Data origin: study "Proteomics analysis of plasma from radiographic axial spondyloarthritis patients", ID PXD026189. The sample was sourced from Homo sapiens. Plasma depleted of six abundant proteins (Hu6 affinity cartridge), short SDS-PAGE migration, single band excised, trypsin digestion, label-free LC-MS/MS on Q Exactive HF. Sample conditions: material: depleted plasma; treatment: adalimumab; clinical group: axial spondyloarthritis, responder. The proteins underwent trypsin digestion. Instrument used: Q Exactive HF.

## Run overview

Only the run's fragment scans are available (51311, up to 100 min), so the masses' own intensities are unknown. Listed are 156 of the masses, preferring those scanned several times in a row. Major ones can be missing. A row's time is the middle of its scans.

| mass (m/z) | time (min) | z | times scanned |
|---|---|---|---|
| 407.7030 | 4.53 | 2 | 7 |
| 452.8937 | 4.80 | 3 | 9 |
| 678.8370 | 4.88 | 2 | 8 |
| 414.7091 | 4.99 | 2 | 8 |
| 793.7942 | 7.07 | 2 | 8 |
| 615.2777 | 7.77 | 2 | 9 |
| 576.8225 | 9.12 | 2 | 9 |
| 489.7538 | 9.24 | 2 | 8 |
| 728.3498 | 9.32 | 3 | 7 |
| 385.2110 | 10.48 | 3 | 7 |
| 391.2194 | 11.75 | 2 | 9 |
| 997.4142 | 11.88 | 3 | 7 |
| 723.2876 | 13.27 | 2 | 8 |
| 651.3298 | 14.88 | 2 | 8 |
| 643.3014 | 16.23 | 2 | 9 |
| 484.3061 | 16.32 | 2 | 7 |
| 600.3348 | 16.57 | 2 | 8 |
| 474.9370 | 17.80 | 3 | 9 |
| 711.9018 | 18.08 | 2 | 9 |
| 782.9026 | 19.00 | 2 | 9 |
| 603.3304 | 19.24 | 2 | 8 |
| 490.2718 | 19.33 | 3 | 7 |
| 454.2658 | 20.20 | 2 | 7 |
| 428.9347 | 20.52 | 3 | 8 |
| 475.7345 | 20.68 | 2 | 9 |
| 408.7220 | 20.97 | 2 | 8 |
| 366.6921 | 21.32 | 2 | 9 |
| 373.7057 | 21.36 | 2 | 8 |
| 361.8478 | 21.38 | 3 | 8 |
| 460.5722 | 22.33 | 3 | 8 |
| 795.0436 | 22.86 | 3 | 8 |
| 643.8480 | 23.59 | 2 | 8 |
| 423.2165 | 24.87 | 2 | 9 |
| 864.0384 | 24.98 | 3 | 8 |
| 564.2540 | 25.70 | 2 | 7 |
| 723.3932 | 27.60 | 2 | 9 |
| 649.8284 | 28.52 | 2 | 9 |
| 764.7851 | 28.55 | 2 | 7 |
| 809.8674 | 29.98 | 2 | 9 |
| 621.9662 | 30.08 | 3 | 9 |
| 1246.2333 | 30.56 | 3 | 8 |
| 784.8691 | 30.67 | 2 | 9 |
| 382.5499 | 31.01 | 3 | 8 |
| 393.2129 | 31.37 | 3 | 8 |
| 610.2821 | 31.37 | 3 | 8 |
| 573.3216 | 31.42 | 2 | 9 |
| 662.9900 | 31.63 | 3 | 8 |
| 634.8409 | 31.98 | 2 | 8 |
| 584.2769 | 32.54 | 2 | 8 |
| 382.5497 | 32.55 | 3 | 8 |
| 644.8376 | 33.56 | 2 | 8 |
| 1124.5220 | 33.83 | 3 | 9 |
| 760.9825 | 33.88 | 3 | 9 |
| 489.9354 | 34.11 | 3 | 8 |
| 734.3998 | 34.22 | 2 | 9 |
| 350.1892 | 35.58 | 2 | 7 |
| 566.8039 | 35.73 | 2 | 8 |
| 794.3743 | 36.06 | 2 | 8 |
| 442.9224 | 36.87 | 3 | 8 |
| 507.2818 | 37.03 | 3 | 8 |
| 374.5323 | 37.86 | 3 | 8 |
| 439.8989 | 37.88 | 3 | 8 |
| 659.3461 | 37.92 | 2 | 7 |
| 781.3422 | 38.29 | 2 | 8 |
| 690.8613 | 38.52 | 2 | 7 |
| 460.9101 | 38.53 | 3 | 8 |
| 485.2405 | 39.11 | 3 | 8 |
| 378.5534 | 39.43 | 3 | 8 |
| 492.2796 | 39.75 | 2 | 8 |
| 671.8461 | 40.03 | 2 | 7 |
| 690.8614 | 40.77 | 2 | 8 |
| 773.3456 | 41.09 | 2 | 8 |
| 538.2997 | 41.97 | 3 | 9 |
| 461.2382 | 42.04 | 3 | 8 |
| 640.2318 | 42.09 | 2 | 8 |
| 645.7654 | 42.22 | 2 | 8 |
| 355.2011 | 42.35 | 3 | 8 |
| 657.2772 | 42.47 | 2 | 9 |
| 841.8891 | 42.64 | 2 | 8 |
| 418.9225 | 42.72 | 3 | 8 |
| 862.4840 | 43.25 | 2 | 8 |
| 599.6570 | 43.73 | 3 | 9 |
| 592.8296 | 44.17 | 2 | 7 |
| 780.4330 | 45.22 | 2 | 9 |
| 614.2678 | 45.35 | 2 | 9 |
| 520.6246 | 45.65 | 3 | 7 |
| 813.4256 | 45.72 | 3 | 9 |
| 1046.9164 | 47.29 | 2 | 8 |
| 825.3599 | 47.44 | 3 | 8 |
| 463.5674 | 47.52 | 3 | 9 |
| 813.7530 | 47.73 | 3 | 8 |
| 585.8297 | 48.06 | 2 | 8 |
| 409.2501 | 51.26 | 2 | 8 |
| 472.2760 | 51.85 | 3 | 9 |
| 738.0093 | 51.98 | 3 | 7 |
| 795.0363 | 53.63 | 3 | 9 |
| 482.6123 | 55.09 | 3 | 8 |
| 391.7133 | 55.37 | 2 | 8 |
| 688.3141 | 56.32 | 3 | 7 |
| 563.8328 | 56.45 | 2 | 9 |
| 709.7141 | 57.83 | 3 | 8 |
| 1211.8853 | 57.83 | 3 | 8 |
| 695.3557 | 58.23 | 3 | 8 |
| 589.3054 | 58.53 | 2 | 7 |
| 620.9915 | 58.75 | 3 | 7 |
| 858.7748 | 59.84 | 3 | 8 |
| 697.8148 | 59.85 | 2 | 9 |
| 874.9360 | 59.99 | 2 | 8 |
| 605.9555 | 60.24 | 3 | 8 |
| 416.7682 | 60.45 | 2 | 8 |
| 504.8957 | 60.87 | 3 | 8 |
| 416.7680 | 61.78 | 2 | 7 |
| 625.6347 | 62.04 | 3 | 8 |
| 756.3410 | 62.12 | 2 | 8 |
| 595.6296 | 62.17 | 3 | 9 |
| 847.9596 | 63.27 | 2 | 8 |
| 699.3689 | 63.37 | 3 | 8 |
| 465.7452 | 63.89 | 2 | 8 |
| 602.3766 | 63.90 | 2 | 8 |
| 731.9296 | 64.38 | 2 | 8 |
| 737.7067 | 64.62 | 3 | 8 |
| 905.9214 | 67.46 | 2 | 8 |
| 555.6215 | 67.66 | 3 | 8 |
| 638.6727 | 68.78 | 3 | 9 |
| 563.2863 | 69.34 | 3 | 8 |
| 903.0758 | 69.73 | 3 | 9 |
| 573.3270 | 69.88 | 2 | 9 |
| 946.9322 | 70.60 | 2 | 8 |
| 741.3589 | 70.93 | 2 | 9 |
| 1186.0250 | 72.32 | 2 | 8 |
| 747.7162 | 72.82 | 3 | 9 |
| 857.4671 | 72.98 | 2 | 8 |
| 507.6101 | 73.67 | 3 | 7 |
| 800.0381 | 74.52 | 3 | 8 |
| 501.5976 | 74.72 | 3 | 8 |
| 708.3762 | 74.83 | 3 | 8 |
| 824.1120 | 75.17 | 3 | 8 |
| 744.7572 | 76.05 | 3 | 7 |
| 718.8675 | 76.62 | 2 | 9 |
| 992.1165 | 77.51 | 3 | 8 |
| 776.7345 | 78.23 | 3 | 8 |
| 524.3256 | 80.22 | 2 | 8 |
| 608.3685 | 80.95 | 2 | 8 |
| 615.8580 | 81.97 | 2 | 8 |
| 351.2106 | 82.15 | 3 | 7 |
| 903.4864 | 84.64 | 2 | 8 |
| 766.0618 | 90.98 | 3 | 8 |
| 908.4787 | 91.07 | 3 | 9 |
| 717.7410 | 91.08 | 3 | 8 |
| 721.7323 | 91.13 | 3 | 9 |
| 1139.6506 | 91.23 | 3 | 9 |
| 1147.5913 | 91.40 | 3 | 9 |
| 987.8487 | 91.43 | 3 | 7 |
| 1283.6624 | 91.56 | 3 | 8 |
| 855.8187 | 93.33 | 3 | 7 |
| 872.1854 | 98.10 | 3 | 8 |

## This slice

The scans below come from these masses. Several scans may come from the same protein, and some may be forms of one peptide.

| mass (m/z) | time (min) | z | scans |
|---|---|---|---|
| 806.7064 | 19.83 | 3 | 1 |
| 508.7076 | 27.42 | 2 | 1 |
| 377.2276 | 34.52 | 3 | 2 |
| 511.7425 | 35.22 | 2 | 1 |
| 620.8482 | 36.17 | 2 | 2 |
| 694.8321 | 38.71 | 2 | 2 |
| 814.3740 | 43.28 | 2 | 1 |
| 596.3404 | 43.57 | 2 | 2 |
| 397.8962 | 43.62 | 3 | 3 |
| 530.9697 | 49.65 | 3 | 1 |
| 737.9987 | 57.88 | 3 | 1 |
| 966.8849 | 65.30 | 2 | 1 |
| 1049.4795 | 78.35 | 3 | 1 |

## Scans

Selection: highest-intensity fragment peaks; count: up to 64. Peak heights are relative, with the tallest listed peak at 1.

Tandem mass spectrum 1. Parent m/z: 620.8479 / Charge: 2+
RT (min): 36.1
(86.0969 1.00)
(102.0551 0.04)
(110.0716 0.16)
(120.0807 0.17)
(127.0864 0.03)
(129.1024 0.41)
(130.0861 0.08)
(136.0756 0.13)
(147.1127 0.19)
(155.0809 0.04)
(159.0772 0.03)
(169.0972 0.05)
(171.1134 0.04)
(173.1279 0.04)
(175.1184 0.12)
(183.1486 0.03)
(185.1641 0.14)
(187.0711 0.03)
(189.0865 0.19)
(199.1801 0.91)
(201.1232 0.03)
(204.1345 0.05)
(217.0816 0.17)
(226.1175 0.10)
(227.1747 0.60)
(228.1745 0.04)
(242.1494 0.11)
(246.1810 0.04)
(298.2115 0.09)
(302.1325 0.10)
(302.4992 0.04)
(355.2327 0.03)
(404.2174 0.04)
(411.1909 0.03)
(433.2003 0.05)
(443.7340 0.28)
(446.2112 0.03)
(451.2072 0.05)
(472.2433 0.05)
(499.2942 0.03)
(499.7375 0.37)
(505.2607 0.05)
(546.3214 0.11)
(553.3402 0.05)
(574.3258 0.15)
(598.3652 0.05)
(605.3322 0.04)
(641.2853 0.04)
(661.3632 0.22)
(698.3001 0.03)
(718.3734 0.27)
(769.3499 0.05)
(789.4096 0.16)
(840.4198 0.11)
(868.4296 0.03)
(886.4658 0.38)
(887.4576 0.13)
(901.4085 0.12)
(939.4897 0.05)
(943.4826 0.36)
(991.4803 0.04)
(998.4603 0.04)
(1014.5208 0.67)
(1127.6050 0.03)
Peak labels:
mz,ion
86.0969,immonium L/I
199.1801,a2
1014.5208,y11
227.1747,b2
129.1024,y1-H2O
886.4658,y9
943.4826,y10
443.7340,y9(2+)
718.3734,y7
147.1127,y1
789.4096,y8
242.1494,LAG internal
546.3214,y5
226.1175,AGP internal
298.2115,b3
130.0861,y1-NH3
472.2433,y10(2+)
169.0972,PA internal
155.0809,GP internal
246.1810,y2
127.0864,GP-CO internal
1127.6050,y12
355.2327,b4
Suggested sequence: ILAGPAGDSNVVK
Assignment confidence: 99%
Next best: nothing close
Protein: von Willebrand factor (VWF, P04275)

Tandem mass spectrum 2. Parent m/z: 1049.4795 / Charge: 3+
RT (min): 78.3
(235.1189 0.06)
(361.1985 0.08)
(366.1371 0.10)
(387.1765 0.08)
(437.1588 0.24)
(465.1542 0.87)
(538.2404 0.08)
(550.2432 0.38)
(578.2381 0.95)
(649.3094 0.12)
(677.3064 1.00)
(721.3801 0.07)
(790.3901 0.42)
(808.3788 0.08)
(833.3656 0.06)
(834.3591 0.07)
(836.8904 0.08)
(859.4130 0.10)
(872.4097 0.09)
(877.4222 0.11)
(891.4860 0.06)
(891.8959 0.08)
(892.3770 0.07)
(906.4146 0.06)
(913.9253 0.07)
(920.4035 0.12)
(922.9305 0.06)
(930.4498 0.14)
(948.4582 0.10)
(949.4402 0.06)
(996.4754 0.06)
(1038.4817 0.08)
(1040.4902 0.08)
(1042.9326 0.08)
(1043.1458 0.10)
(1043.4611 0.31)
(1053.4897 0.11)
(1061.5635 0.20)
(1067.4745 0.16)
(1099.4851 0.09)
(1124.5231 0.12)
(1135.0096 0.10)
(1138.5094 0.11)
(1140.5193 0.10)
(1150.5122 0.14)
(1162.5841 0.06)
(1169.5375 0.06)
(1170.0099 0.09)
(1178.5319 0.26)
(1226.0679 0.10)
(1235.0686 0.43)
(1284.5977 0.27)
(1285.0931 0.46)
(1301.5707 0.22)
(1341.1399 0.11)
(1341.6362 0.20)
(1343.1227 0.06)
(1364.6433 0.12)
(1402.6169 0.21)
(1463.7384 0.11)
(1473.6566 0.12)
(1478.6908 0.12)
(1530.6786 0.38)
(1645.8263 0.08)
Peak labels: no assignments
Suggested sequence: unknown

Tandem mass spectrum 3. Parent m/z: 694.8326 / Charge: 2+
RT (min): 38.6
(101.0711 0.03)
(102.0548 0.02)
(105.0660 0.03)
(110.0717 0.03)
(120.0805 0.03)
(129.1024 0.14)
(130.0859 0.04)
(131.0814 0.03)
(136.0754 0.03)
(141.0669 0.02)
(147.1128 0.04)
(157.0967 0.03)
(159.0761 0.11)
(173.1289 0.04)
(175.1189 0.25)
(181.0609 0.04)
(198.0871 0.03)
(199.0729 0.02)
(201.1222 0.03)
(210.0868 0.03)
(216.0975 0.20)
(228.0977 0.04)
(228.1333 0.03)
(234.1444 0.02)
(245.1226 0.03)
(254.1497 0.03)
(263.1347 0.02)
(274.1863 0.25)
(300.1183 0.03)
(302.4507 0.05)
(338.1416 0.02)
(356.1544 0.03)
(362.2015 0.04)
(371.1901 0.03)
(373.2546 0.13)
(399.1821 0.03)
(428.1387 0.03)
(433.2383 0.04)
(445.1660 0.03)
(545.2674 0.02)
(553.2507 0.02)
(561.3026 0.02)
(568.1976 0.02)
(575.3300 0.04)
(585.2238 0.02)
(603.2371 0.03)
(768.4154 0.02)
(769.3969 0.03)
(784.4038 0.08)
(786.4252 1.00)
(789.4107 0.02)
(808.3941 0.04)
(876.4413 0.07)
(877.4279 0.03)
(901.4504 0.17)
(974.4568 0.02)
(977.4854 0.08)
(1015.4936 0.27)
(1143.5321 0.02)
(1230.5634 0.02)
Peak labels:
mz,ion
786.4252,y6
1015.4936,y8
274.1863,y2
175.1189,y1
216.0975,SQ internal
901.4504,y7
373.2546,y3
159.0761,b2
228.0977,b3-H2O
575.3300,y4
198.0871,SQ-H2O internal
769.3969,y6-NH3
131.0814,a2
101.0711,immonium Q
603.2371,b6
445.1660,SQND internal
356.1544,b4-H2O
585.2238,b6-H2O
141.0669,b2-H2O
Suggested sequence: GTSQNDPNW[+15.9949]VVR
Assignment confidence: 75%
Next best: nothing close
Protein: Thrombospondin-1 (THBS1, P07996), if the peptide is right

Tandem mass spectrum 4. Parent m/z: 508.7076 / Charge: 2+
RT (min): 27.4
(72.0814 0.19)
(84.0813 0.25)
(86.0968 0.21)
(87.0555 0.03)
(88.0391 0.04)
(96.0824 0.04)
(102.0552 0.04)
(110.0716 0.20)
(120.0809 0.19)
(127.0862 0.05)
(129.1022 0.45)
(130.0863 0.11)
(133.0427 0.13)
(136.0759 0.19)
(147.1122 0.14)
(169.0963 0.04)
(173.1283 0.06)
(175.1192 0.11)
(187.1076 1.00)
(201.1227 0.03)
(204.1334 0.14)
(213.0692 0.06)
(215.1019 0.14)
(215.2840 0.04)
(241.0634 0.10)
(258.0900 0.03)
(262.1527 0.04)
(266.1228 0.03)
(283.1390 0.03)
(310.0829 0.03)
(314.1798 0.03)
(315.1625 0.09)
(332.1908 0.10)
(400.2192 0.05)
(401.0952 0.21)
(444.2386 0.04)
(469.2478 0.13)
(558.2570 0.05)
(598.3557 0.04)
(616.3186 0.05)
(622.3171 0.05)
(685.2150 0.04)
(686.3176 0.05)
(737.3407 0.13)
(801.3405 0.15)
Peak labels:
mz,ion
187.1076,y2-NH3
129.1022,y1-H2O
84.0813,immonium K-NH3
401.0952,b3
110.0716,immonium H
120.0809,immonium F
204.1334,y2
147.1122,y1
133.0427,immonium C(cam)
469.2478,y4
130.0863,y1-NH3
241.0634,b2
332.1908,y3
315.1625,y3-NH3
213.0692,a2
616.3186,y5
685.2150,b5
266.1228,HQ internal
314.1798,y3-H2O
258.0900,PC[+57.0215] internal
Suggested sequence: C[+39.9949]PC[+57.0215]FHQGK
Assignment confidence: 75%
Next best: nothing close
Protein: von Willebrand factor (VWF, P04275), if the peptide is right

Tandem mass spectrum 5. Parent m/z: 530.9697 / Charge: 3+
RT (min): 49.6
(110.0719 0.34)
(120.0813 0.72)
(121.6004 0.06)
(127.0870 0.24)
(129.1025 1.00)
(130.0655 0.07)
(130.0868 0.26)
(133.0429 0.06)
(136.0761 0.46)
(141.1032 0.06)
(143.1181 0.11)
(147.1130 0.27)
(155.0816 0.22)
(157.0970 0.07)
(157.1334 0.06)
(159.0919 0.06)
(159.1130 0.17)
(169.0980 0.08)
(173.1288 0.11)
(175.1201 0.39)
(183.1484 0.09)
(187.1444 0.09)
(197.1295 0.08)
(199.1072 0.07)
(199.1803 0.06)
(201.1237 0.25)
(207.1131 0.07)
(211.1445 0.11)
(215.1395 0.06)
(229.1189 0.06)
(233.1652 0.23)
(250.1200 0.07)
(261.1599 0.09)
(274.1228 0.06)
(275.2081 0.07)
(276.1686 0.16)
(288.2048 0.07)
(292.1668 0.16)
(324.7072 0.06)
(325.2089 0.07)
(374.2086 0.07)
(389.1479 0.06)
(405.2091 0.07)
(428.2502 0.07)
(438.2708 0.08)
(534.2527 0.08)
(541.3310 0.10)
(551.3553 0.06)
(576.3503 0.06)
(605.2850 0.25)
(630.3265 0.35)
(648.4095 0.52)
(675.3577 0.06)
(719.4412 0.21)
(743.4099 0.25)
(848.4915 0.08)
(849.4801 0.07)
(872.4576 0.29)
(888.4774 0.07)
Peak labels:
mz,ion
129.1025,y1-H2O
648.4095,y5
136.0761,immonium Y
630.3265,b5
872.4576,b7
147.1130,y1
130.0868,y1-NH3
743.4099,b6
719.4412,y6
438.2708,y3
848.4915,y7
275.2081,y2
374.2086,PLY internal
551.3553,y4
675.3577,y11(2+)
133.0429,immonium C(cam)
324.7072,y5(2+)
389.1479,C[+57.0215]LD internal
Suggested sequence: KIC[+57.0215]LDLQ[+0.9840]APLYKK
Assignment confidence: 99%
Next best: nothing close
Protein: Platelet factor 4 (PF4, P02776)

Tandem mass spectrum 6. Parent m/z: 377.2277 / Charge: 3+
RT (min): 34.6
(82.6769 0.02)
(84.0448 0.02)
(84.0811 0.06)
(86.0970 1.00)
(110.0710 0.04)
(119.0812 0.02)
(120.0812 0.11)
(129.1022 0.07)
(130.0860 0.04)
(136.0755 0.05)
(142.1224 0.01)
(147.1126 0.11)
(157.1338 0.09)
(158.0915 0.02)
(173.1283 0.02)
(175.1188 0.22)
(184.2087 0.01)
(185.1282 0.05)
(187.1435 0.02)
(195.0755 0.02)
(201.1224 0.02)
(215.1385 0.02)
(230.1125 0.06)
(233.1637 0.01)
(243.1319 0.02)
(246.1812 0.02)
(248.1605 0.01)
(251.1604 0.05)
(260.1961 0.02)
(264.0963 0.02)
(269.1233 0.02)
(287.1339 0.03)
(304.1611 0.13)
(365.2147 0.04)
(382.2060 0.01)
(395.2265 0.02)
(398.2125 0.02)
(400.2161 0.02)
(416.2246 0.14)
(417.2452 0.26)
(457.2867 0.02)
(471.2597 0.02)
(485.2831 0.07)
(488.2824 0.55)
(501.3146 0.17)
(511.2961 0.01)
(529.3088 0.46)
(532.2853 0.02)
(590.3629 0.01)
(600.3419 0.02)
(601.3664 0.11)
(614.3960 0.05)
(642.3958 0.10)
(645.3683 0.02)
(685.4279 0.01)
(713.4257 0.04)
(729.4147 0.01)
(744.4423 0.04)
Peak labels:
mz,ion
86.0970,immonium L/I
488.2824,y4
529.3088,b5
417.2452,y3
175.1188,y1
501.3146,a5
416.2246,b4
304.1611,y2
601.3664,y5
642.3958,b6
157.1338,LA-CO internal
185.1282,LA internal
614.3960,a6
713.4257,b7
287.1339,y2-NH3
187.1435,TL-CO internal
158.0915,b3(2+)
398.2125,b4-H2O
215.1385,TL internal
84.0448,immonium E-H2O
243.1319,LE internal
471.2597,y4-NH3
400.2161,y3-NH3
511.2961,b5-H2O
Suggested sequence: TRGTLLALER
Assignment confidence: 99%
Next best: nothing close
Protein: Thrombospondin-1 (THBS1, P07996)

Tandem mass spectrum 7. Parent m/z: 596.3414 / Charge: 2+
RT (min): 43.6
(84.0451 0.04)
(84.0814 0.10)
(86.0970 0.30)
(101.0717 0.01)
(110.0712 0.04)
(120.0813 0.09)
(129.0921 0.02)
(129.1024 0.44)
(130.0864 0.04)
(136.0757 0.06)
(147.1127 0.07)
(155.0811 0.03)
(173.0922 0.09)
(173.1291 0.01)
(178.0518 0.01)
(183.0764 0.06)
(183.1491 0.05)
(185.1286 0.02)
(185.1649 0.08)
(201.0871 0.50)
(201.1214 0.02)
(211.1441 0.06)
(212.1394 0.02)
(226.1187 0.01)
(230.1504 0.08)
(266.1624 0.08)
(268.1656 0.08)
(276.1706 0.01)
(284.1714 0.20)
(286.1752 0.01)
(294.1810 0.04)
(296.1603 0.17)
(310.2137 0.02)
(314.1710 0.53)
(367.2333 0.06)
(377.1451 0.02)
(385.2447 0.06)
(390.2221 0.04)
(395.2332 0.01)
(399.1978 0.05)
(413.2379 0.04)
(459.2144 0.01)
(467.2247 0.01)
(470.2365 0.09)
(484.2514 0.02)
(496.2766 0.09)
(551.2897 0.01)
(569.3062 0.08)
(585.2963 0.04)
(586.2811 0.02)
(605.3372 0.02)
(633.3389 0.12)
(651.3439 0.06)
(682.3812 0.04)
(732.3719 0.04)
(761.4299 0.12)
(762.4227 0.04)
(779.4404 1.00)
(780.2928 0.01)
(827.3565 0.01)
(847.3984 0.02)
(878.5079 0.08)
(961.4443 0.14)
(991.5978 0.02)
Peak labels:
mz,ion
779.4404,y7
314.1710,b3
201.0871,b2
129.1024,y1-H2O
86.0970,immonium L/I
284.1714,y2
296.1603,b3-H2O
761.4299,y7-H2O
633.3389,PLVADH internal
84.0814,immonium K-NH3
173.0922,a2
496.2766,PLVAD internal
470.2365,y4
266.1624,y2-H2O
878.5079,y8
569.3062,y5
147.1127,y1
385.2447,a4
183.0764,b2-H2O
211.1441,PL internal
183.1491,PL-CO internal
399.1978,y3
84.0451,immonium E-H2O
390.2221,y7(2+)
682.3812,y6
130.0864,y1-NH3
413.2379,b4
110.0712,immonium H
991.5978,y9
185.1286,AL internal
310.2137,LVP internal
286.1752,a3
551.2897,y5-H2O
395.2332,b4-H2O
Suggested sequence: EALVPLVADHK
Assignment confidence: 99%
Next best: nothing close
Protein: Hepatocyte growth factor activator serine protease (HGFAC, Q04756)

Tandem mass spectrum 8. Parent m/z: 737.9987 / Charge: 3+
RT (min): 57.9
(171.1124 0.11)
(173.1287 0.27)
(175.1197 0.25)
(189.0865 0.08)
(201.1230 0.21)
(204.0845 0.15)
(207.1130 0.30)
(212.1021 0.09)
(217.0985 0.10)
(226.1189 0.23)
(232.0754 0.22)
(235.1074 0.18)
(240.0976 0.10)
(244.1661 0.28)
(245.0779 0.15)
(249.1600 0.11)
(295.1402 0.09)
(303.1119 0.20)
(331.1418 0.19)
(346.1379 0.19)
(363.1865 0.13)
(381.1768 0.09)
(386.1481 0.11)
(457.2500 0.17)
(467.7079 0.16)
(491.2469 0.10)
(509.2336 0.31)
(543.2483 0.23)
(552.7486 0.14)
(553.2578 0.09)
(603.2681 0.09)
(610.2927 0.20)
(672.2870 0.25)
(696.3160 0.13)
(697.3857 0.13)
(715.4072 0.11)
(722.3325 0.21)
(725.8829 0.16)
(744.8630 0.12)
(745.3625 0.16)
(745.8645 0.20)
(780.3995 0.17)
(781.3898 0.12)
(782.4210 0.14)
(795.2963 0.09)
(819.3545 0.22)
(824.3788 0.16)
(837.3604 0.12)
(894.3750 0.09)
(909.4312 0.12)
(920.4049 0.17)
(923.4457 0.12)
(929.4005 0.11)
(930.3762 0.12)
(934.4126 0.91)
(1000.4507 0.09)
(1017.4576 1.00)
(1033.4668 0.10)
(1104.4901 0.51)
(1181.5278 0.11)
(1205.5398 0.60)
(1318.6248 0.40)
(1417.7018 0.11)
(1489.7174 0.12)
Peak labels:
mz,ion
1017.4576,y8
1205.5398,y10
1104.4901,y9
1318.6248,y11
509.2336,y8(2+)
207.1130,a2
175.1197,y1
672.2870,y5
543.2483,y4
232.0754,AC[+57.0215] internal
819.3545,y6
745.8645,y13(2+) 13C2
303.1119,AC[+57.0215]A internal
346.1379,b3-H2O
331.1418,C[+57.0215]AV internal
235.1074,b2
920.4049,y7
745.3625,y13(2+) 13C
552.7486,y9(2+)
744.8630,y13(2+)
171.1124,AV internal
1417.7018,y12
217.0985,b2-H2O
795.2963,b7
894.3750,b8
603.2681,y10(2+)
189.0865,TS internal
Suggested sequence: FSEEAC[+57.0215]AVLTSPTFEAC[+57.0215]HR
Assignment confidence: 99%
Next best: nothing close
Protein: von Willebrand factor (VWF, P04275)
Likely also present: EDIPPADLSDQVPDTESETR, 3+, precursor 738.67. Ions: b2 245.0779, y6 722.3325, y7 837.3604, y8 934.4126, b11 1181.5278

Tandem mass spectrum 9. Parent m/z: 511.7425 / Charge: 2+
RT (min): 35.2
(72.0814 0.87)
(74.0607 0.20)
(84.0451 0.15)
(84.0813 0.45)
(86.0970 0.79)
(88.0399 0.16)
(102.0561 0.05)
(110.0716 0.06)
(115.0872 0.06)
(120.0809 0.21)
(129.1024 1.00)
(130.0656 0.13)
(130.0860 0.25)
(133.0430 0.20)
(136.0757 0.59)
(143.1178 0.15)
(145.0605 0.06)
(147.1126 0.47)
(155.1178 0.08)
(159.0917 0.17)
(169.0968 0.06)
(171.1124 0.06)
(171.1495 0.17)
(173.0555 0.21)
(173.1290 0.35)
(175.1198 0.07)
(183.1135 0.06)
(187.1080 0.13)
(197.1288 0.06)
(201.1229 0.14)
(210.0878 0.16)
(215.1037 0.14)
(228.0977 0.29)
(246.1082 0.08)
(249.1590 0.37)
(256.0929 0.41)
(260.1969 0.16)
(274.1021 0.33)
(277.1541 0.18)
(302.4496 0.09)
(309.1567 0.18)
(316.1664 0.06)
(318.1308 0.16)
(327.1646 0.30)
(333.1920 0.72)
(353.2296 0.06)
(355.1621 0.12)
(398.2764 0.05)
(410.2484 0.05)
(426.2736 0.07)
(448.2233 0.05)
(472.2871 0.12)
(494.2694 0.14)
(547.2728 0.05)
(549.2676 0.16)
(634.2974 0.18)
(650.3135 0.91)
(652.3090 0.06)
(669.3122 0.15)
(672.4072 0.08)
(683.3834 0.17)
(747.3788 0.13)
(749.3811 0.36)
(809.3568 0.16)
Peak labels:
mz,ion
129.1024,y1-H2O
650.3135,y5
72.0814,immonium V
333.1920,y2
147.1126,y1
84.0813,immonium K-NH3
256.0929,b3-H2O
749.3811,y6
274.1021,b3
130.0860,y1-NH3
173.0555,b2
74.0607,immonium T
159.0917,immonium W
318.1308,TTD internal
88.0399,a1
549.2676,y4
355.1621,b4-H2O
246.1082,a3
145.0605,a2
316.1664,y2-NH3
448.2233,y3
Suggested sequence: DGTVTTDWK
Assignment confidence: 99%
Next best: nothing close
Protein: von Willebrand factor (VWF, P04275)

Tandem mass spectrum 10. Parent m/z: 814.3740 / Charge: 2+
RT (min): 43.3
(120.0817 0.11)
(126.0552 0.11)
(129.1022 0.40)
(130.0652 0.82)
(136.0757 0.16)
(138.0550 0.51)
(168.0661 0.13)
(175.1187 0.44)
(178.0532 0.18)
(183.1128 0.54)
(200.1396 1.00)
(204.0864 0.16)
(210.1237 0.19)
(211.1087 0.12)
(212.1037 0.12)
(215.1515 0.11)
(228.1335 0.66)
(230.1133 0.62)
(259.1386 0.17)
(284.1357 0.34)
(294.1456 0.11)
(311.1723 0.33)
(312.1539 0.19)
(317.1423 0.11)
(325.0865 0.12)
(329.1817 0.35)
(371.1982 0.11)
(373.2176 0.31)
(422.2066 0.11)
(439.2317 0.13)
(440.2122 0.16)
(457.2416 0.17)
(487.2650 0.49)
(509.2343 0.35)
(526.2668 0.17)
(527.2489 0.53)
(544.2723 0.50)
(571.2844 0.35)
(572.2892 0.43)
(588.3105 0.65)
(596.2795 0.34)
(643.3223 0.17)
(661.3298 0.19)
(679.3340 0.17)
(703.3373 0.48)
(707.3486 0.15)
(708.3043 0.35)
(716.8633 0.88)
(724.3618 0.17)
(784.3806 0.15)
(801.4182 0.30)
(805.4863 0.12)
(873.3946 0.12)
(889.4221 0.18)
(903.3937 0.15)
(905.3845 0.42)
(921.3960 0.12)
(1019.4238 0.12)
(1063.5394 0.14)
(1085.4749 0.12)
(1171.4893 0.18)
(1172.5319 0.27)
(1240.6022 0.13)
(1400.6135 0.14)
Peak labels:
mz,ion
200.1396,a2
228.1335,b2
588.3105,y5
230.1133,TQ internal
527.2489,b5-NH3
544.2723,b5
487.2650,y4
703.3373,y6
175.1187,y1
571.2844,y5-NH3
329.1817,b3
311.1723,b3-H2O
373.2176,y3
210.1237,b2-H2O
312.1539,b3-NH3
1171.4893,y9
526.2668,b5-H2O
457.2416,b4
259.1386,y2-NH3
136.0757,immonium Y
440.2122,b4-NH3
903.3937,y7-H2O
707.3486,b6
1400.6135,y11
439.2317,b4-H2O
921.3960,y7
211.1087,b2-NH3
212.1037,NP internal
Suggested sequence: QVTQSYW[+31.9898]DTNPTR
Assignment confidence: 90%
Next best: nothing close
Protein: Thrombospondin-1 (THBS1, P07996)

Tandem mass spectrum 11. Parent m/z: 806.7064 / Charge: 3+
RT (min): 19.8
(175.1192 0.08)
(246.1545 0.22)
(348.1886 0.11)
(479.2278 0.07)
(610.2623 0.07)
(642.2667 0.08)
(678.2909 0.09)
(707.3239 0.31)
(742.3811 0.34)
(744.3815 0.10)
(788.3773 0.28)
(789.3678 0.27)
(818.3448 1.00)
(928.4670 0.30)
Peak labels:
mz,ion
818.3448,y7
928.4670,b8
246.1545,y2
744.3815,b6
175.1192,y1
Suggested sequence: IRLC[+57.0215]NSPSPQM[+15.9949]N[+0.9840]GKPC[+57.0215]EGEAR
Assignment confidence: 65%
Next best: IRLC[+57.0215]NSPSPQM[+15.9949]NGKPC[+57.0215]EGEAR isolated at M+1 20%
Protein: Thrombospondin-1 (THBS1, P07996)

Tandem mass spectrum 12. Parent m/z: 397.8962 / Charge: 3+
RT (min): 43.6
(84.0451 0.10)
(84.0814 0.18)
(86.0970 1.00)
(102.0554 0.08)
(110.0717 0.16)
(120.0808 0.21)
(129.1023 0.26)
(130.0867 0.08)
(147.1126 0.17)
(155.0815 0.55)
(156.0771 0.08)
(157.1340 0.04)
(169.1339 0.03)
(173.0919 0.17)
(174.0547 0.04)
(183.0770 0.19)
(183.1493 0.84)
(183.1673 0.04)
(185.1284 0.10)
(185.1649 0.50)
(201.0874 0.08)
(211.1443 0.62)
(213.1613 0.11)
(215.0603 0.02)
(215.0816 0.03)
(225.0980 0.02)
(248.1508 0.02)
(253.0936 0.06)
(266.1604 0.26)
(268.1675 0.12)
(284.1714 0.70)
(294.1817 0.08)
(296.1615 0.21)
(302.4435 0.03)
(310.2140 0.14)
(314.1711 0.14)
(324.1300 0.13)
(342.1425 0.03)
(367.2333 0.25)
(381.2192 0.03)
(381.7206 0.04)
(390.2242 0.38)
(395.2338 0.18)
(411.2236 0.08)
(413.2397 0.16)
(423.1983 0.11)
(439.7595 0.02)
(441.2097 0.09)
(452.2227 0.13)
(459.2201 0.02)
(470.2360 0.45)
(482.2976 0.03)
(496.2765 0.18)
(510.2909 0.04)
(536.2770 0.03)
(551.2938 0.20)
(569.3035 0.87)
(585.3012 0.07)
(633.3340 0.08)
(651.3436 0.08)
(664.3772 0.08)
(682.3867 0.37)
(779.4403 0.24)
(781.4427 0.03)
The same neutral mass as scan 7, at another charge and at about the same time. Recurring here: that scan's b4, y1, y2, y4, y5, y6, y7 and y7(2+).
Peak labels:
mz,ion
86.0970,immonium L/I
569.3035,y5
183.1493,PL-CO internal
284.1714,y2
211.1443,PL internal
185.1649,LV-CO internal
470.2360,y4
390.2242,y7(2+)
682.3867,y6
266.1604,y2-H2O
129.1023,y1-H2O
779.4403,y7
296.1615,b3-H2O
551.2938,y5-H2O
183.0770,b2-H2O
496.2765,PLVAD internal
84.0814,immonium K-NH3
173.0919,a2
147.1126,y1
110.0717,immonium H
413.2397,b4
314.1711,b3
310.2140,LVP internal
452.2227,y4-H2O
324.1300,ADH internal
213.1613,LV internal
423.1983,VADH internal
185.1284,AL internal
84.0451,immonium E-H2O
201.0874,b2
102.0554,a1
664.3772,y6-H2O
633.3340,PLVADH internal
130.0867,y1-NH3
253.0936,DH internal
510.2909,b5
157.1340,AL-CO internal
381.2192,y7-H2O(2+)
482.2976,a5
439.7595,y8(2+)
225.0980,DH-CO internal
Suggested sequence: EALVPLVADHK
Assignment confidence: 99%
Next best: nothing close
Protein: Hepatocyte growth factor activator serine protease (HGFAC, Q04756)

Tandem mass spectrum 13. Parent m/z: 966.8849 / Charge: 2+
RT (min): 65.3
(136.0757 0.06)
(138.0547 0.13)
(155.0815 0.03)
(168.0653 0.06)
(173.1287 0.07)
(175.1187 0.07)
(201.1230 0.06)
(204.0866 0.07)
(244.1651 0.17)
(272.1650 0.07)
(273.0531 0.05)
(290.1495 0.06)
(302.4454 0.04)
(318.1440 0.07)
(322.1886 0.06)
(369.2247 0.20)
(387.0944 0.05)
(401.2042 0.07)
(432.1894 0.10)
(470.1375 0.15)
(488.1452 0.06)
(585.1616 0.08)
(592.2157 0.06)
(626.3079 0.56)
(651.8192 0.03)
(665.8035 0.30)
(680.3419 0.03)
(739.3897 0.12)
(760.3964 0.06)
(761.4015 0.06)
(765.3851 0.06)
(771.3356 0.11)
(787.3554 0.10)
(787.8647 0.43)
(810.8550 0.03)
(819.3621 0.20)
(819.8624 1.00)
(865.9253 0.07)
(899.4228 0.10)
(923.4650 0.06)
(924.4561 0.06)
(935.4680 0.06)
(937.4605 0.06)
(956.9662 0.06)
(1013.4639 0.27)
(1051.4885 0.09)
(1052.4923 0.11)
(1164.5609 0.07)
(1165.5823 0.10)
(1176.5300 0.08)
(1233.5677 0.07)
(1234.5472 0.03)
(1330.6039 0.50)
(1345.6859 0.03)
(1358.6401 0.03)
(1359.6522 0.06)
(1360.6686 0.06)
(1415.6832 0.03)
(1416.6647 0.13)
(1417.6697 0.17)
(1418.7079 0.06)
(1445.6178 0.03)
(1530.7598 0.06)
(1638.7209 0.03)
Peak labels:
mz,ion
626.3079,y5
1330.6039,y11
665.8035,y11(2+)
1013.4639,y8
369.2247,y3
470.1375,b4-H2O
739.3897,y6
899.4228,y7
432.1894,PGYN internal
1176.5300,y9
585.1616,b5-H2O
175.1187,y1
318.1440,PGY internal
592.2157,PGYNC[+57.0215] internal
136.0757,immonium Y
488.1452,b4
387.0944,b3
273.0531,b2
1445.6178,y12
Suggested sequence: C[+39.9949]ENTDPGYNC[+57.0215]LPC[+57.0215]PPR
Assignment confidence: 75%
Next best: nothing close
Protein: Thrombospondin-1 (THBS1, P07996), if the peptide is right

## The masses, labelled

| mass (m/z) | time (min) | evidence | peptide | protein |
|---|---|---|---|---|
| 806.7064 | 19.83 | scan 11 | IRLC[+57.0215]NSPSPQM[+15.9949]N[+0.9840]GKPC[+57.0215]EGEAR (uncertain) | THBS1 |
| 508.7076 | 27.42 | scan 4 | C[+39.9949]PC[+57.0215]FHQGK (uncertain) | VWF, if the peptide is right |
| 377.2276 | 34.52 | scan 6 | TRGTLLALER | THBS1 |
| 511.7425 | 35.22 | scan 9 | DGTVTTDWK | VWF |
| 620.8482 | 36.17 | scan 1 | ILAGPAGDSNVVK | VWF |
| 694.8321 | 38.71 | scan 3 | GTSQNDPNW[+15.9949]VVR (uncertain) | THBS1, if the peptide is right |
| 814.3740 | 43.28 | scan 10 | QVTQSYW[+31.9898]DTNPTR | THBS1 |
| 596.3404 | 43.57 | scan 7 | EALVPLVADHK | HGFAC |
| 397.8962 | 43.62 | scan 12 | EALVPLVADHK | HGFAC |
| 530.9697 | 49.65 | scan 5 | KIC[+57.0215]LDLQ[+0.9840]APLYKK | PF4 |
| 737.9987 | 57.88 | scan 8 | FSEEAC[+57.0215]AVLTSPTFEAC[+57.0215]HR | VWF |
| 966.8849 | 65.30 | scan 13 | C[+39.9949]ENTDPGYNC[+57.0215]LPC[+57.0215]PPR (uncertain) | THBS1, if the peptide is right |
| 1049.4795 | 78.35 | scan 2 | unlabelled | - |

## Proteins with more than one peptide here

- Scans 1, 8 and 9: 3 peptides of von Willebrand factor (VWF, P04275). These scans cover residues 579-597, 1838-1850 and 2100-2108 of its 2813 residues. Scan 4 may belong here too.
- Scans 6, 10 and 11: 3 peptides of Thrombospondin-1 (THBS1, P07996). These scans cover residues 100-109, 459-479 and 1042-1054 of its 1170 residues. Scans 3 and 13 may belong here too.